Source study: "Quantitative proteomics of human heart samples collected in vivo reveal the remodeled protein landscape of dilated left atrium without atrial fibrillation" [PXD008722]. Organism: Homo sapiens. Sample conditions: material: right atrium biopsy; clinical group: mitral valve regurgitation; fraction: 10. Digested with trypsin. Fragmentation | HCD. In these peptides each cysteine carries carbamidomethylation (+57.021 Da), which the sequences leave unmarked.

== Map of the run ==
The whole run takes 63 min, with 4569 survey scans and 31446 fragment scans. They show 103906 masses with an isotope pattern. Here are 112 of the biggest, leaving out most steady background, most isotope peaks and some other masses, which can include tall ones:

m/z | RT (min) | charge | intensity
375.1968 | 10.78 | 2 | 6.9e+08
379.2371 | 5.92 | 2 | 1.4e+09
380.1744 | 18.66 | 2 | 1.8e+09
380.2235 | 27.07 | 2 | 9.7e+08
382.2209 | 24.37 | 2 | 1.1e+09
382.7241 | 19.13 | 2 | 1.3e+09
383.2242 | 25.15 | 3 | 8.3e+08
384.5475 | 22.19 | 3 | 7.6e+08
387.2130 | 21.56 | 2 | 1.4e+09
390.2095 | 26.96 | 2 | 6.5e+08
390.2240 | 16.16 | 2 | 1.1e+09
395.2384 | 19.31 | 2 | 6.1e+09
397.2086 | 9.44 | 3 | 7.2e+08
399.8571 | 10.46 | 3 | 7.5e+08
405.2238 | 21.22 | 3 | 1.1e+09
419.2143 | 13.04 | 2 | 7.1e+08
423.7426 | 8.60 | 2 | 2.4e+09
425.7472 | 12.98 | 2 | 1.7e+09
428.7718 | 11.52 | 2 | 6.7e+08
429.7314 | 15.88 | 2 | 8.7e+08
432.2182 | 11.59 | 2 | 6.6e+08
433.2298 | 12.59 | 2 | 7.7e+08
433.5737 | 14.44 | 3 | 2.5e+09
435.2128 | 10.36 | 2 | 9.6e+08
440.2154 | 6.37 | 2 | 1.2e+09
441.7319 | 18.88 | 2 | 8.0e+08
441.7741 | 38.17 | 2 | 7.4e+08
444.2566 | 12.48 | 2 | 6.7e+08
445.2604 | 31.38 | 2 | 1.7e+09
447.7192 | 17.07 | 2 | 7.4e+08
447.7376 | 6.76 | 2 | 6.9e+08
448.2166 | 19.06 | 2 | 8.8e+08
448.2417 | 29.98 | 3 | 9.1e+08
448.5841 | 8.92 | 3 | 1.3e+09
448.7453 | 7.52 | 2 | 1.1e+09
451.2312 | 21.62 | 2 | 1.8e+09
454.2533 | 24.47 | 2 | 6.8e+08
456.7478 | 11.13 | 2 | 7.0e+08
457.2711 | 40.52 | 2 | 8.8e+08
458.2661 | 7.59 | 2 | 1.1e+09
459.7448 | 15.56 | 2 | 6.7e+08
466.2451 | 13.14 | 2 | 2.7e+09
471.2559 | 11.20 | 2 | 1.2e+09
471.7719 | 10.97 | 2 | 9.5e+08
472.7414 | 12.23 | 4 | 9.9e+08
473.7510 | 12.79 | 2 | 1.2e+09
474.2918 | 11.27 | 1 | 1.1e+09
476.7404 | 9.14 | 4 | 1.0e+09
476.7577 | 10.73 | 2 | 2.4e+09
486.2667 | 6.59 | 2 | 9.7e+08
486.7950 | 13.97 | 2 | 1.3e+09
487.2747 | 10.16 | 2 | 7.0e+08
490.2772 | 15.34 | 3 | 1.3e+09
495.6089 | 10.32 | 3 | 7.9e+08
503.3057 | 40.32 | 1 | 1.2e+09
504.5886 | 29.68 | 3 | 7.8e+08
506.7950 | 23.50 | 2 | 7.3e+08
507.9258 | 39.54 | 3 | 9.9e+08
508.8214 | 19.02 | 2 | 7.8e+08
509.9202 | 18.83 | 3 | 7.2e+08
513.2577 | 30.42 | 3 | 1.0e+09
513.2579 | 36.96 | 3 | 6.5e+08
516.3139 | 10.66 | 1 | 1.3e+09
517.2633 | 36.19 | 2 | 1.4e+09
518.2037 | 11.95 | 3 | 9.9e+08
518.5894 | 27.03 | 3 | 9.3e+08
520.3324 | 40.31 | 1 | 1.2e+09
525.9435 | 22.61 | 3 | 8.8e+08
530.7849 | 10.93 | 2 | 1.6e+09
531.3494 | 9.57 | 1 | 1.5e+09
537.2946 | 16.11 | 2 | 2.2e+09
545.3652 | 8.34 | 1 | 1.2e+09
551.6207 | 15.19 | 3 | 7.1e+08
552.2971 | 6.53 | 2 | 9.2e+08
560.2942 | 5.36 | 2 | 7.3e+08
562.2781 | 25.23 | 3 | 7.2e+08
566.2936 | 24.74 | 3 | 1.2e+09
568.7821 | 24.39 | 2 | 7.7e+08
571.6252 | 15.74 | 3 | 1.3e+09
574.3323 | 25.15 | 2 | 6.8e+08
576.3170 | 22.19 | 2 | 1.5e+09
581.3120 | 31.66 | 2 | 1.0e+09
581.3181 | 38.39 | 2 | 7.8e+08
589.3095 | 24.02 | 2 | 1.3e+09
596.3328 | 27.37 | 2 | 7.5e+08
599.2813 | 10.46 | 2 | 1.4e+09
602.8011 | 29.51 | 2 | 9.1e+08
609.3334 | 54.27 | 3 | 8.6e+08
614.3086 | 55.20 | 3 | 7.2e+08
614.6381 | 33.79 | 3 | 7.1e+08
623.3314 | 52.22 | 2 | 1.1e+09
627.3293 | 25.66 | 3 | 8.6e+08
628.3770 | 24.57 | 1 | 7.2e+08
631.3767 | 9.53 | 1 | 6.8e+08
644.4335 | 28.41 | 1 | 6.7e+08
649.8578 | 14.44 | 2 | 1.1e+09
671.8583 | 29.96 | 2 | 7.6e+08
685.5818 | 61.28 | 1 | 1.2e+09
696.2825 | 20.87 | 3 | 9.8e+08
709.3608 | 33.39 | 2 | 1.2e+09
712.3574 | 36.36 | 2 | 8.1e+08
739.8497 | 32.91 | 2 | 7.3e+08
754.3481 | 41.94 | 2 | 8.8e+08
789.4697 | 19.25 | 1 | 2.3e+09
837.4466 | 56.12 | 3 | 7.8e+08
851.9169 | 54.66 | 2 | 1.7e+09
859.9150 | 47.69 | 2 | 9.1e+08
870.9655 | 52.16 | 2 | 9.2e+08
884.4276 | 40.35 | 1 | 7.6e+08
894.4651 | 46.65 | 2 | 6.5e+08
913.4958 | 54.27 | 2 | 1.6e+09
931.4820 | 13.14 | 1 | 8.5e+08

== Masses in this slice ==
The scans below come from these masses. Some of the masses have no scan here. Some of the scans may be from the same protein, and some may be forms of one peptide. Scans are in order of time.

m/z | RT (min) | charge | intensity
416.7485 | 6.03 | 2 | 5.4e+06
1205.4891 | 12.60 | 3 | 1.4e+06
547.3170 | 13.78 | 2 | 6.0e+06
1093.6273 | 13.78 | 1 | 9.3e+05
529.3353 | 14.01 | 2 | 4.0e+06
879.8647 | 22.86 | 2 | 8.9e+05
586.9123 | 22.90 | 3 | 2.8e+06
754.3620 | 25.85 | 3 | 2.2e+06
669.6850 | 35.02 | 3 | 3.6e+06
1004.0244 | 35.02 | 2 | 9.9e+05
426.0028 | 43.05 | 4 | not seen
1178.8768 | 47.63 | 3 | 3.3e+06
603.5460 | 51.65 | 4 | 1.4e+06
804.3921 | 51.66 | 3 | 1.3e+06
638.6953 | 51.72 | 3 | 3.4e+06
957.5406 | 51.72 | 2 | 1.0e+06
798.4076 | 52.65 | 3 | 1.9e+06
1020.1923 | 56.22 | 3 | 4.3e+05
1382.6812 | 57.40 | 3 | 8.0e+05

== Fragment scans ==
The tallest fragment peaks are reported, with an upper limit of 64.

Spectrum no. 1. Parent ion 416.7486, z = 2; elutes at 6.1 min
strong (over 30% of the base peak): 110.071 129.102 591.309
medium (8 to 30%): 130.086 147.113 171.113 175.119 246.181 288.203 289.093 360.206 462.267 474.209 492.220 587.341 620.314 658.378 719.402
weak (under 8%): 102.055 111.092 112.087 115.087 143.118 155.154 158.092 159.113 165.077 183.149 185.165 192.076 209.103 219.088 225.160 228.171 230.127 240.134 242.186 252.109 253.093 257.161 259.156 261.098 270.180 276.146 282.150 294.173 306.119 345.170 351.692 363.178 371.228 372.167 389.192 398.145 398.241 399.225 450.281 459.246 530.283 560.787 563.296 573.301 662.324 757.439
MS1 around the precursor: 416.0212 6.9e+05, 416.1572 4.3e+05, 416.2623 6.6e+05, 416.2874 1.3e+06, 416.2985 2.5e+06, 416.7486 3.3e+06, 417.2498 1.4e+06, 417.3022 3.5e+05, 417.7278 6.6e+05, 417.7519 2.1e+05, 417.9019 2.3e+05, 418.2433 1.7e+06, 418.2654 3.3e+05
First choice: LKESTVR (0.85) or something else (0.15)
From: Sorting nexin-3 (SNX3, O60493)
Marked peaks: 175.119 is y1; 462.267 is y4; 591.309 is y5; 719.402 is y6; 360.206 is y6²⁺; 242.186 is b2; 371.228 is b3; 658.378 is b6; 158.092 is y1-NH3; 257.161 is y2-NH3; 573.301 is y5-H2O; 351.692 is y6-NH3²⁺; 225.160 is b2-NH3; 102.055 is imm E; 112.087 is imm R-NH3

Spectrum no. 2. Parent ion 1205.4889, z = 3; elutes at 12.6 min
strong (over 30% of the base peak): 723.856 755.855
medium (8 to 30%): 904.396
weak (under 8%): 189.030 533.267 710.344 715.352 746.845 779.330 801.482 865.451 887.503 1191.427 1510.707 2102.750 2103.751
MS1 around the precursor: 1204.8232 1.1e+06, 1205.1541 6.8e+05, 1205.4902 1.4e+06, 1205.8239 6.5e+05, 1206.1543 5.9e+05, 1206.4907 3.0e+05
First choice: unidentified

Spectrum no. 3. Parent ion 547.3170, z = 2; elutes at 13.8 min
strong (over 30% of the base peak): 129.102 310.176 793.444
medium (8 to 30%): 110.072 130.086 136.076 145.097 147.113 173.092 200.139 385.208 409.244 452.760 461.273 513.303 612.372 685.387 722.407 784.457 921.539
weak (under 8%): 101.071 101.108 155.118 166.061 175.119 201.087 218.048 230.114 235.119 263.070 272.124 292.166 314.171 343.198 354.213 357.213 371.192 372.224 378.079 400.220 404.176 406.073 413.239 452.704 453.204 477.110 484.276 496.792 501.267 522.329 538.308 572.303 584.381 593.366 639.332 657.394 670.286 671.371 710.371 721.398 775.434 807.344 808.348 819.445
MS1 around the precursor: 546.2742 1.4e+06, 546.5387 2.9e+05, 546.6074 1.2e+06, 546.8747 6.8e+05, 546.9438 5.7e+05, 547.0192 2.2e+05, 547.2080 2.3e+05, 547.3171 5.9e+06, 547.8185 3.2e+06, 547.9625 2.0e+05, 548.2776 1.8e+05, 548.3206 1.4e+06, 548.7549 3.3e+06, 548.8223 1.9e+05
First choice: TAKAEAIVYK (0.99)
From: Small ribosomal subunit protein uS9m (MRPS9, P82933)
Marked peaks: 147.113 is y1; 310.176 is y2; 409.244 is y3; 522.329 is y4; 593.366 is y5; 722.407 is y6; 793.444 is y7; 921.539 is y8; 461.273 is y8²⁺; 496.792 is y9²⁺; 173.092 is b2; 372.224 is b4; 501.267 is b5; 572.303 is b6; 685.387 is b7; 343.198 is b7²⁺; 784.457 is b8; 129.102 is y1-H2O; 130.086 is y1-NH3; 292.166 is y2-H2O; 775.434 is y7-H2O; 452.760 is y8-NH3²⁺; 354.213 is b4-H2O; 145.097 is a2; 657.394 is a7; 538.308 is precursor-H2O²⁺; 200.139 is internal-AK; 201.087 is internal-AE; 272.124 is internal-AEA; 314.171 is internal-EAI; 385.208 is internal-AEAI; 400.220 is internal-AKAE; 413.239 is internal-EAIV; 101.108 is imm K; 136.076 is imm Y

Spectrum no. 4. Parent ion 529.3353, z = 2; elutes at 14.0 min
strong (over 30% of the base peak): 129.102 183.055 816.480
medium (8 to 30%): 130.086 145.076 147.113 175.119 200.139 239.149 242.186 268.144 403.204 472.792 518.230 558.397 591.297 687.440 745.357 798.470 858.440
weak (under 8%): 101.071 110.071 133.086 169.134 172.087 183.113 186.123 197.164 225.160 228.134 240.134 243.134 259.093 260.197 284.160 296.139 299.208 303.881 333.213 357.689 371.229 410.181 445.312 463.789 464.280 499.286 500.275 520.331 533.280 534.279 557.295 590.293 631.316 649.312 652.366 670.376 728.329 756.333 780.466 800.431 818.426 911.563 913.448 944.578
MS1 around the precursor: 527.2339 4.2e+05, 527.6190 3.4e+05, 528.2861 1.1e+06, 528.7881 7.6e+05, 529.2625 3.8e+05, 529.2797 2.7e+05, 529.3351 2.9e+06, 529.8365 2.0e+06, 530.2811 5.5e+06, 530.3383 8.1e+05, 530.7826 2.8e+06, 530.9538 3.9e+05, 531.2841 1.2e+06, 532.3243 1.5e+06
First choice: LKEELGKLK (0.99)
From: Optineurin (OPTN, Q96CV9)
Marked peaks: 147.113 is y1; 260.197 is y2; 445.312 is y4; 558.397 is y5; 687.440 is y6; 816.480 is y7; 944.578 is y8; 472.792 is y8²⁺; 242.186 is b2; 371.229 is b3; 500.275 is b4; 670.376 is b6; 798.470 is b7; 911.563 is b8; 129.102 is y1-H2O; 130.086 is y1-NH3; 463.789 is y8-H2O²⁺; 464.280 is y8-NH3²⁺; 225.160 is b2-NH3; 652.366 is b6-H2O; 780.466 is b7-H2O; 520.331 is precursor-H2O²⁺; 299.208 is internal-LGK

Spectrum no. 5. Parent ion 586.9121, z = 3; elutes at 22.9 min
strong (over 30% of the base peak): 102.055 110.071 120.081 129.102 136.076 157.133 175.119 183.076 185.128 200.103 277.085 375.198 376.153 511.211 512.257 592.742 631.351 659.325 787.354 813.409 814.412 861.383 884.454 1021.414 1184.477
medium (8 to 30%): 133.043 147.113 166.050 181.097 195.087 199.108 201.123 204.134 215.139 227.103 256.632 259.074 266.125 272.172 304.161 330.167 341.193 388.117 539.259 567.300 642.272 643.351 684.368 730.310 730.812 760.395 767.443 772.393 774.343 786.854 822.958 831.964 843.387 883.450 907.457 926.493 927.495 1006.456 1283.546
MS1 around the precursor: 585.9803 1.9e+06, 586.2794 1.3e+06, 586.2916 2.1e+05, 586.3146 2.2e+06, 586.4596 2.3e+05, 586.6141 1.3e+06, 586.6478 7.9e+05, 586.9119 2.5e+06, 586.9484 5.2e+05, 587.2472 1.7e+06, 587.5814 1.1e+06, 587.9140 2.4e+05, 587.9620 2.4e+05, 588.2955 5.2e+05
First choice: AQM(ox)EVYCSDFHAER (0.99)
From: Optineurin (OPTN, Q96CV9)
Marked peaks: 175.119 is y1; 304.161 is y2; 375.198 is y3; 512.257 is y4; 256.632 is y4²⁺; 659.325 is y5; 330.167 is y5²⁺; 861.383 is y7; 1021.414 is y8; 511.211 is y8²⁺; 1184.477 is y9; 592.742 is y9²⁺; 1283.546 is y10; 642.272 is y10²⁺; 200.103 is b2; 183.076 is b2-NH3; 259.074 is internal-M(ox)E-H2O; 277.085 is internal-M(ox)E; 376.153 is internal-M(ox)EV; 102.055 is imm E; 110.071 is imm H; 120.081 is imm F; 133.043 is imm C(cam); 136.076 is imm Y

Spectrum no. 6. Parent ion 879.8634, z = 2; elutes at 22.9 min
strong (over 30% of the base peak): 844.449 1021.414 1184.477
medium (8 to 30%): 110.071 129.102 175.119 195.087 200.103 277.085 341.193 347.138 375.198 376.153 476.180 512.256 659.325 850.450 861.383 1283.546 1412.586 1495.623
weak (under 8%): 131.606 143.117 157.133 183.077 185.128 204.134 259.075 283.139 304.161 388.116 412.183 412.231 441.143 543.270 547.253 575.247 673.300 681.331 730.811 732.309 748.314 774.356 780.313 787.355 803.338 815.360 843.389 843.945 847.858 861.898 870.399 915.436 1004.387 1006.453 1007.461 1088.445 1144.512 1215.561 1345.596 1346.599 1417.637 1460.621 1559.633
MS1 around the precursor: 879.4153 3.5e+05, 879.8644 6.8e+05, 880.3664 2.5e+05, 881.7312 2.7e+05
Same neutral mass as scan 5, in a different charge state and at about the same time. The peaks in common include that scan's y2, y3, y4, y5, y7, y8, y9 and y10.
First choice: AQM(ox)EVYCSDFHAER (0.99)
From: Optineurin (OPTN, Q96CV9)
Marked peaks: 175.119 is y1; 304.161 is y2; 375.198 is y3; 512.256 is y4; 659.325 is y5; 774.356 is y6; 861.383 is y7; 1021.414 is y8; 1184.477 is y9; 1283.546 is y10; 1412.586 is y11; 1559.633 is y12; 780.313 is y12²⁺; 200.103 is b2; 347.138 is b3; 476.180 is b4; 575.247 is b5; 1004.387 is y8-NH3; 1495.623 is y12-CH4SO; 748.314 is y12-CH4SO²⁺; 183.077 is b2-NH3; 283.139 is b3-CH4SO; 412.183 is b4-CH4SO; 547.253 is a5; 847.858 is precursor-CH4SO²⁺; 259.075 is internal-M(ox)E-H2O; 277.085 is internal-M(ox)E; 376.153 is internal-M(ox)EV; 110.071 is imm H

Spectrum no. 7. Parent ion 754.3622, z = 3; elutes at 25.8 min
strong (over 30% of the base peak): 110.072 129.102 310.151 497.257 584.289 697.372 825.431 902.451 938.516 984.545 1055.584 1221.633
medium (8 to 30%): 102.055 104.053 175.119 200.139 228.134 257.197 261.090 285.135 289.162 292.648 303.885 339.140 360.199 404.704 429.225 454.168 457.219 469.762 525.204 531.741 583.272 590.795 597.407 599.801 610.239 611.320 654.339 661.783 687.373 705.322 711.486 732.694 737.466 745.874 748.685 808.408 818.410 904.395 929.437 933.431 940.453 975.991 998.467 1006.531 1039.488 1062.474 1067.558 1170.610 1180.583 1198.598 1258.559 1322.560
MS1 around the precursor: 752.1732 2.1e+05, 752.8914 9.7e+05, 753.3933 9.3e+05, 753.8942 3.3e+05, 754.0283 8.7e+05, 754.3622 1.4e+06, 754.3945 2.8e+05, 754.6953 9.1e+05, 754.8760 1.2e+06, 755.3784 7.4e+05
First choice: KKM(ox)EGDLNEM(ox)EIQLGHSNR (0.35) or something else (0.65)
From: Myosin-13 (MYH13, Q9UKX3), if the peptide is right
Marked peaks: 175.119 is y1; 289.162 is y2; 257.197 is b2; 129.102 is b2²⁺; 705.322 is b6; 818.410 is b7; 748.685 is precursor-NH3³⁺; 102.055 is imm E; 104.053 is imm M; 110.072 is imm H

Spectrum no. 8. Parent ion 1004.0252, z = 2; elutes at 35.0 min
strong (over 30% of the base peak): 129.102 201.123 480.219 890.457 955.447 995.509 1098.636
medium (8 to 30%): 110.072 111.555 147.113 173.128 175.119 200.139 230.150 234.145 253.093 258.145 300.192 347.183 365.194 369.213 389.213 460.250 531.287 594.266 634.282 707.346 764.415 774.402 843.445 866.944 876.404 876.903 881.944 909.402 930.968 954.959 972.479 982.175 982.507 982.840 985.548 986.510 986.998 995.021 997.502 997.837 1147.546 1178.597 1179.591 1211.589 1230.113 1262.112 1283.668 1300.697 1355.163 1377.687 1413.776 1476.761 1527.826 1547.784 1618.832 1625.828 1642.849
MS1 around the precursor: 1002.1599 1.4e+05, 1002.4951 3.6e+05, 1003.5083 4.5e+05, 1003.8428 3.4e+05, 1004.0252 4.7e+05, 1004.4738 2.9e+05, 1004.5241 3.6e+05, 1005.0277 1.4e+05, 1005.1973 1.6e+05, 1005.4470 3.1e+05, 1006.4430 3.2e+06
First choice: NLHDNLSDLRAQVAANQK (0.99)
From: 5-oxoprolinase (OPLAH, O14841)
Marked peaks: 147.113 is y1; 389.213 is y3; 460.250 is y4; 531.287 is y5; 985.548 is y9; 1098.636 is y10; 1300.697 is y12; 1413.776 is y13; 1527.826 is y14; 764.415 is y14²⁺; 1642.849 is y15; 890.457 is y16²⁺; 365.194 is b3; 480.219 is b4; 594.266 is b5; 707.346 is b6; 909.402 is b8; 1178.597 is b10; 1377.687 is b12; 1476.761 is b13; 1547.784 is b14; 774.402 is b14²⁺; 1618.832 is b15; 866.944 is b16²⁺; 930.968 is b17²⁺; 129.102 is y1-H2O; 258.145 is y2-NH3; 1283.668 is y12-NH3; 1625.828 is y15-NH3; 881.944 is y16-NH3²⁺; 347.183 is b3-H2O; 200.139 is a2; 995.021 is precursor-H2O²⁺; 995.509 is precursor-NH3²⁺; 173.128 is internal-LS-CO; 201.123 is internal-LS; 253.093 is internal-HD; 110.072 is imm H; 1179.591 is b10 13C

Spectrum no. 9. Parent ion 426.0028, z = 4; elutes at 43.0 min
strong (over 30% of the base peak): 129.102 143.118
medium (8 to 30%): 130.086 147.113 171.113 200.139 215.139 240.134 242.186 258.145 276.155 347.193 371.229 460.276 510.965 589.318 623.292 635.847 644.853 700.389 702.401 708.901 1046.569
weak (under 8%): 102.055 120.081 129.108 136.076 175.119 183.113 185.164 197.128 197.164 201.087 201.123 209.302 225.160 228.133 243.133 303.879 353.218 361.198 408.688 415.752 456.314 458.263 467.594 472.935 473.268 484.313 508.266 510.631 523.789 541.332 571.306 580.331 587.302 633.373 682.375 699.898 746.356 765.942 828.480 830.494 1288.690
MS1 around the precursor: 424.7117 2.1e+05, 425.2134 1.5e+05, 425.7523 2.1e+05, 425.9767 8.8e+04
First choice: AVLKELSEKLELAEK via the M+1 peak (0.99)
From: Optineurin (OPTN, Q96CV9)
Marked peaks: 147.113 is y1; 276.155 is y2; 347.193 is y3; 460.276 is y4; 589.318 is y5; 702.401 is y6; 830.494 is y7; 415.752 is y7²⁺; 1046.569 is y9; 523.789 is y9²⁺; 580.331 is y10²⁺; 1288.690 is y11; 644.853 is y11²⁺; 708.901 is y12²⁺; 472.935 is y12³⁺; 510.631 is y13³⁺; 171.113 is b2; 541.332 is b5; 371.229 is b7²⁺; 129.102 is y1-H2O; 130.086 is y1-NH3; 258.145 is y2-H2O; 571.306 is y5-H2O; 635.847 is y11-H2O²⁺; 699.898 is y12-H2O²⁺; 700.389 is y12-NH3²⁺; 143.118 is a2; 183.113 is internal-LS-H2O; 201.087 is internal-AE; 201.123 is internal-LS; 215.139 is internal-EL-CO; 242.186 is internal-LK; 243.133 is internal-EL; 458.263 is internal-KELS; 484.313 is internal-LKEL; 102.055 is imm E; 473.268 is y12³⁺ 13C; 510.965 is y13³⁺ 13C

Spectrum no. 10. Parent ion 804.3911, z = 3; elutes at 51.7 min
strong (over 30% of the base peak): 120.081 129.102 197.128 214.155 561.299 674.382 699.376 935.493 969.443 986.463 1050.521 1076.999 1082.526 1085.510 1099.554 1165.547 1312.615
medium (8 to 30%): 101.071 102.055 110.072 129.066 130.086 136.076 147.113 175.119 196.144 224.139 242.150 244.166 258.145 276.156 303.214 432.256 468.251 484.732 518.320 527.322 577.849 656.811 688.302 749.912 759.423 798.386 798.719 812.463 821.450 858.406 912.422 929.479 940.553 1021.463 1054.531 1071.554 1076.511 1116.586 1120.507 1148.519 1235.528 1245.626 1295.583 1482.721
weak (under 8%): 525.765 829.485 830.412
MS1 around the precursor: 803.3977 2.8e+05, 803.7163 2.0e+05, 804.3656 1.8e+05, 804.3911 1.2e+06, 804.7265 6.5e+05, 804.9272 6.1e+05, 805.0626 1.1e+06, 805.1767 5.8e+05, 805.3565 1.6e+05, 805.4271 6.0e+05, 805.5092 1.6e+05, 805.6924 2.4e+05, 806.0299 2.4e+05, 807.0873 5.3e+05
First choice: QLPFRGDDGIFDDNFIEERK (0.99)
From: Sorting nexin-3 (SNX3, O60493)
Marked peaks: 147.113 is y1; 303.214 is y2; 432.256 is y3; 561.299 is y4; 674.382 is y5; 821.450 is y6; 935.493 is y7; 468.251 is y7²⁺; 1050.521 is y8; 525.765 is y8²⁺; 1165.547 is y9; 1312.615 is y10; 656.811 is y10²⁺; 1482.721 is y12; 1085.510 is y18²⁺; 242.150 is b2; 986.463 is b9; 1099.554 is b10; 129.102 is y1-H2O; 130.086 is y1-NH3; 1148.519 is y9-NH3; 1295.583 is y10-NH3; 1076.511 is y18-H2O²⁺; 1076.999 is y18-NH3²⁺; 224.139 is b2-H2O; 912.422 is b8-NH3; 969.443 is b9-NH3; 484.732 is b9-H2O²⁺; 1082.526 is b10-NH3; 101.071 is a1; 214.155 is a2; 1071.554 is a10; 798.386 is precursor-H2O³⁺; 798.719 is precursor-NH3³⁺; 688.302 is internal-PFRGDD; 102.055 is imm E; 120.081 is imm F

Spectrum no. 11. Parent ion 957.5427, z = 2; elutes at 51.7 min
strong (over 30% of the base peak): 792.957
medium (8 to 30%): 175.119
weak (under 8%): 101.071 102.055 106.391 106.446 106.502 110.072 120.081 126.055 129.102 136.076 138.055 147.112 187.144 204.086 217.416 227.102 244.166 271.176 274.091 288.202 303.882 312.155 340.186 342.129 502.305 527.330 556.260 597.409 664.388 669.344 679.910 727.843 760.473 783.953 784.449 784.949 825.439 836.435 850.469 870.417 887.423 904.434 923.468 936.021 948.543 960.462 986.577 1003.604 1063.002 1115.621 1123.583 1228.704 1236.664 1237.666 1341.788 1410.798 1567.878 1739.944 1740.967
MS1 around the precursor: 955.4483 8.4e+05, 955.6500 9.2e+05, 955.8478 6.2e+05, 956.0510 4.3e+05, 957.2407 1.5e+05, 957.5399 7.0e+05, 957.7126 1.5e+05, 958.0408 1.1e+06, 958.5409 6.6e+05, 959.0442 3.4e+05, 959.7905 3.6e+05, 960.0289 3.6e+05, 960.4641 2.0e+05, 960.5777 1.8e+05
First choice: ITDPEILESRYPVILR (0.99)
From: 5-oxoprolinase (OPLAH, O14841)
Marked peaks: 175.119 is y1; 288.202 is y2; 597.409 is y5; 760.473 is y6; 1003.604 is y8; 502.305 is y8²⁺; 679.910 is y11²⁺; 792.957 is y13²⁺; 850.469 is y14²⁺; 556.260 is b5; 669.344 is b6; 1739.944 is b15; 271.176 is y2-NH3; 986.577 is y8-NH3; 1115.621 is y9-NH3; 1228.704 is y10-NH3; 1341.788 is y11-NH3; 1567.878 is y13-NH3; 783.953 is y13-H2O²⁺; 784.449 is y13-NH3²⁺; 312.155 is b3-H2O; 187.144 is a2; 227.102 is internal-PE; 340.186 is internal-PEI; 342.129 is internal-DPE; 102.055 is imm E; 136.076 is imm Y; 784.949 is y13-NH3²⁺ 13C

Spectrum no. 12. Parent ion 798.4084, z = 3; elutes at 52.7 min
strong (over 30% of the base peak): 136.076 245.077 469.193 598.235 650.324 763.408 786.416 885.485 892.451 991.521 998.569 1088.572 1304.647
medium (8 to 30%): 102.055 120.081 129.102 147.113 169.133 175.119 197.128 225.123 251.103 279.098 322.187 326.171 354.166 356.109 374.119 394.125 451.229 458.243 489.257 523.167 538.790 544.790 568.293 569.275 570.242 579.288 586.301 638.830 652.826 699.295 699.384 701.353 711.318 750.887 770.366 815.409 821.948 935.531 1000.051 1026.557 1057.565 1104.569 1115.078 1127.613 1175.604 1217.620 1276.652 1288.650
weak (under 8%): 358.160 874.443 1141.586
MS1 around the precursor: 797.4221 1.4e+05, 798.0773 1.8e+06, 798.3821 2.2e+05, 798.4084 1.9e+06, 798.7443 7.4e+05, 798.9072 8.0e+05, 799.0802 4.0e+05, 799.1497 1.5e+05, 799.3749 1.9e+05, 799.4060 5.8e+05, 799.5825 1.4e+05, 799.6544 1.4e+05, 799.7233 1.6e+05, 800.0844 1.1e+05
First choice: YDDEVKRVVAEPVELAQEFR via the M+1 peak (0.99)
From: NADH dehydrogenase [ubiquinone] iron-sulfur protein 3, mitochondrial (NDUFS3, O75489)
Marked peaks: 175.119 is y1; 322.187 is y2; 451.229 is y3; 579.288 is y4; 650.324 is y5; 763.408 is y6; 892.451 is y7; 991.521 is y8; 1088.572 is y9; 544.790 is y9²⁺; 1217.620 is y10; 1288.650 is y11; 821.948 is y14²⁺; 935.531 is y16²⁺; 1000.051 is y17²⁺; 1057.565 is y18²⁺; 1115.078 is y19²⁺; 279.098 is b2; 394.125 is b3; 523.167 is b4; 1104.569 is b9; 1175.604 is b10; 1304.647 is b11; 652.826 is b11²⁺; 701.353 is b12²⁺; 750.887 is b13²⁺; 815.409 is b14²⁺; 874.443 is y7-H2O; 251.103 is a2; 1276.652 is a11; 169.133 is internal-PV-CO; 197.128 is internal-PV; 245.077 is internal-DE; 326.171 is internal-EPV; 102.055 is imm E; 120.081 is imm F; 136.076 is imm Y

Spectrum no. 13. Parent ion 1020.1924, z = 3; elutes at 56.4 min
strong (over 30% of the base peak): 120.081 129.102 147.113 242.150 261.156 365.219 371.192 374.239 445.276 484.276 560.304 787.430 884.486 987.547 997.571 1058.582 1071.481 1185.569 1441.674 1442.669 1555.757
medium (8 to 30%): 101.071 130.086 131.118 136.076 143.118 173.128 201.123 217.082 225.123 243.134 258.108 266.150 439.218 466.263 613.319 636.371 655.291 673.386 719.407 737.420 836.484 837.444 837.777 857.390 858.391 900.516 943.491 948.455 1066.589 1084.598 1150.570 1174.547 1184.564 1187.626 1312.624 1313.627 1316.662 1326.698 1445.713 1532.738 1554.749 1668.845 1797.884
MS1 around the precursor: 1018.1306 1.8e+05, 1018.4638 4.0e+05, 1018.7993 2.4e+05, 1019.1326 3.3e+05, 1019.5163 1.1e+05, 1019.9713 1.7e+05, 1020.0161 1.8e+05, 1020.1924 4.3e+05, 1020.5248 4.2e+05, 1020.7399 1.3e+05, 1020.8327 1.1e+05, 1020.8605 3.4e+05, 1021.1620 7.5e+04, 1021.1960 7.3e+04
First choice: TVPPAVTGITFLSGGQSEEEASINLN(deam)AINK (0.99)
From: Fructose-bisphosphate aldolase A (ALDOA, P04075)
Marked peaks: 147.113 is y1; 261.156 is y2; 374.239 is y3; 445.276 is y4; 560.304 is y5; 673.386 is y6; 787.430 is y7; 900.516 is y8; 987.547 is y9; 1058.582 is y10; 1187.626 is y11; 1316.662 is y12; 1445.713 is y13; 1532.738 is y14; 201.123 is b2; 466.263 is b5; 836.484 is b9; 1084.598 is b11; 129.102 is y1-H2O; 130.086 is y1-NH3; 1066.589 is b11-H2O; 173.128 is a2; 266.150 is internal-PPA; 365.219 is internal-VPPA; 101.071 is imm Q; 120.081 is imm F

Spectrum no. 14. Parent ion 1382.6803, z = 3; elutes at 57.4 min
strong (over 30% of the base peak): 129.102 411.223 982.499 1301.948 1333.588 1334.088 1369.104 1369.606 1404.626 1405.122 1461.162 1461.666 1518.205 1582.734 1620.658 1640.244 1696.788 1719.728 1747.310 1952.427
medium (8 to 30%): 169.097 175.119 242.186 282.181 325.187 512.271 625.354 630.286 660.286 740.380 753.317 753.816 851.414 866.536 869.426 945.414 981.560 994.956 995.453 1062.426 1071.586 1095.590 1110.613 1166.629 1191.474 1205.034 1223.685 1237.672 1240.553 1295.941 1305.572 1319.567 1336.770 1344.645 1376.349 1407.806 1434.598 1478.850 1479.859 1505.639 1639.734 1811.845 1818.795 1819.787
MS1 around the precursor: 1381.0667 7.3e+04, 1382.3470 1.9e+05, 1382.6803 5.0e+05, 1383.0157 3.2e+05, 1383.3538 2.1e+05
First choice: LKPALETLDELLAAGEAGTFDVAVVDADKENCSAYYER via the M+2 peak (0.99)
From: Catechol O-methyltransferase domain-containing protein 1 (COMTD1, Q86VU5)
Marked peaks: 175.119 is y1; 630.286 is y4; 1062.426 is y8; 1191.474 is y9; 1319.567 is y10; 660.286 is y10²⁺; 1434.598 is y11; 1505.639 is y12; 753.317 is y12²⁺; 1620.658 is y13; 1719.728 is y14; 1818.795 is y15; 945.414 is y16²⁺; 994.956 is y17²⁺; 1205.034 is y21²⁺; 1240.553 is y22²⁺; 1333.588 is y24²⁺; 1369.104 is y25²⁺; 1404.626 is y26²⁺; 1461.162 is y27²⁺; 1639.734 is y30²⁺; 242.186 is b2; 866.536 is b8; 981.560 is b9; 1110.613 is b10; 1223.685 is b11; 1336.770 is b12; 1407.806 is b13; 1478.850 is b14; 282.181 is internal-PAL; 411.223 is internal-PALE; 512.271 is internal-PALET; 625.354 is internal-PALETL; 753.816 is y12²⁺ 13C; 995.453 is y17²⁺ 13C; 1334.088 is y24²⁺ 13C; 1369.606 is y25²⁺ 13C; 1405.122 is y26²⁺ 13C; 1461.666 is y27²⁺ 13C; 1479.859 is b14 13C; 1640.244 is y30²⁺ 13C; 1819.787 is y15 13C

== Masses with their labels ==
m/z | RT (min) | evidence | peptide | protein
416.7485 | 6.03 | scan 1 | LKESTVR | SNX3
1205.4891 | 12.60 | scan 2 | unlabelled | -
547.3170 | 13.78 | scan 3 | TAKAEAIVYK | MRPS9
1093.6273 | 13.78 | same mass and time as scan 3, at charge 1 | TAKAEAIVYK | MRPS9
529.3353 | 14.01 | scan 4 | LKEELGKLK | OPTN
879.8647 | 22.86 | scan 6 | AQM(ox)EVYCSDFHAER | OPTN
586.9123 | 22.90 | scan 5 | AQM(ox)EVYCSDFHAER | OPTN
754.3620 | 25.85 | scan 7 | KKM(ox)EGDLNEM(ox)EIQLGHSNR (only a guess) | MYH13, if the peptide is right
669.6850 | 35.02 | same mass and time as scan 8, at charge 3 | NLHDNLSDLRAQVAANQK | OPLAH
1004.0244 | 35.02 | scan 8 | NLHDNLSDLRAQVAANQK | OPLAH
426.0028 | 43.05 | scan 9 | AVLKELSEKLELAEK via the M+1 peak | OPTN
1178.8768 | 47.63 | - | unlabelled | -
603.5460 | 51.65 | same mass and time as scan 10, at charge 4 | QLPFRGDDGIFDDNFIEERK | SNX3
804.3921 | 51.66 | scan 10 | QLPFRGDDGIFDDNFIEERK | SNX3
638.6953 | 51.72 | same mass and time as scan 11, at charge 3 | ITDPEILESRYPVILR | OPLAH
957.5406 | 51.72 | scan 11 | ITDPEILESRYPVILR | OPLAH
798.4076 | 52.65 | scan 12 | YDDEVKRVVAEPVELAQEFR via the M+1 peak | NDUFS3
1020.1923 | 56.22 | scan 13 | TVPPAVTGITFLSGGQSEEEASINLN(deam)AINK | ALDOA
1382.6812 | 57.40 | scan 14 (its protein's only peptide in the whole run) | LKPALETLDELLAAGEAGTFDVAVVDADKENCSAYYER via the M+2 peak | COMTD1 (rests on one peptide)

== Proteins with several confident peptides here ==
- Scans 1 and 10: 2 peptides of Sorting nexin-3 (SNX3, O60493). These scans cover residues 62-68 and 100-119 of its 162 residues.
- Scans 4, 5, 6 and 9: 3 peptides of Optineurin (OPTN, Q96CV9). These scans cover residues 107-115, 421-435 and 466-479 of its 577 residues.
- Scans 8 and 11: 2 peptides of 5-oxoprolinase (OPLAH, O14841). These scans cover residues 915-932 and 1145-1160 of its 1288 residues.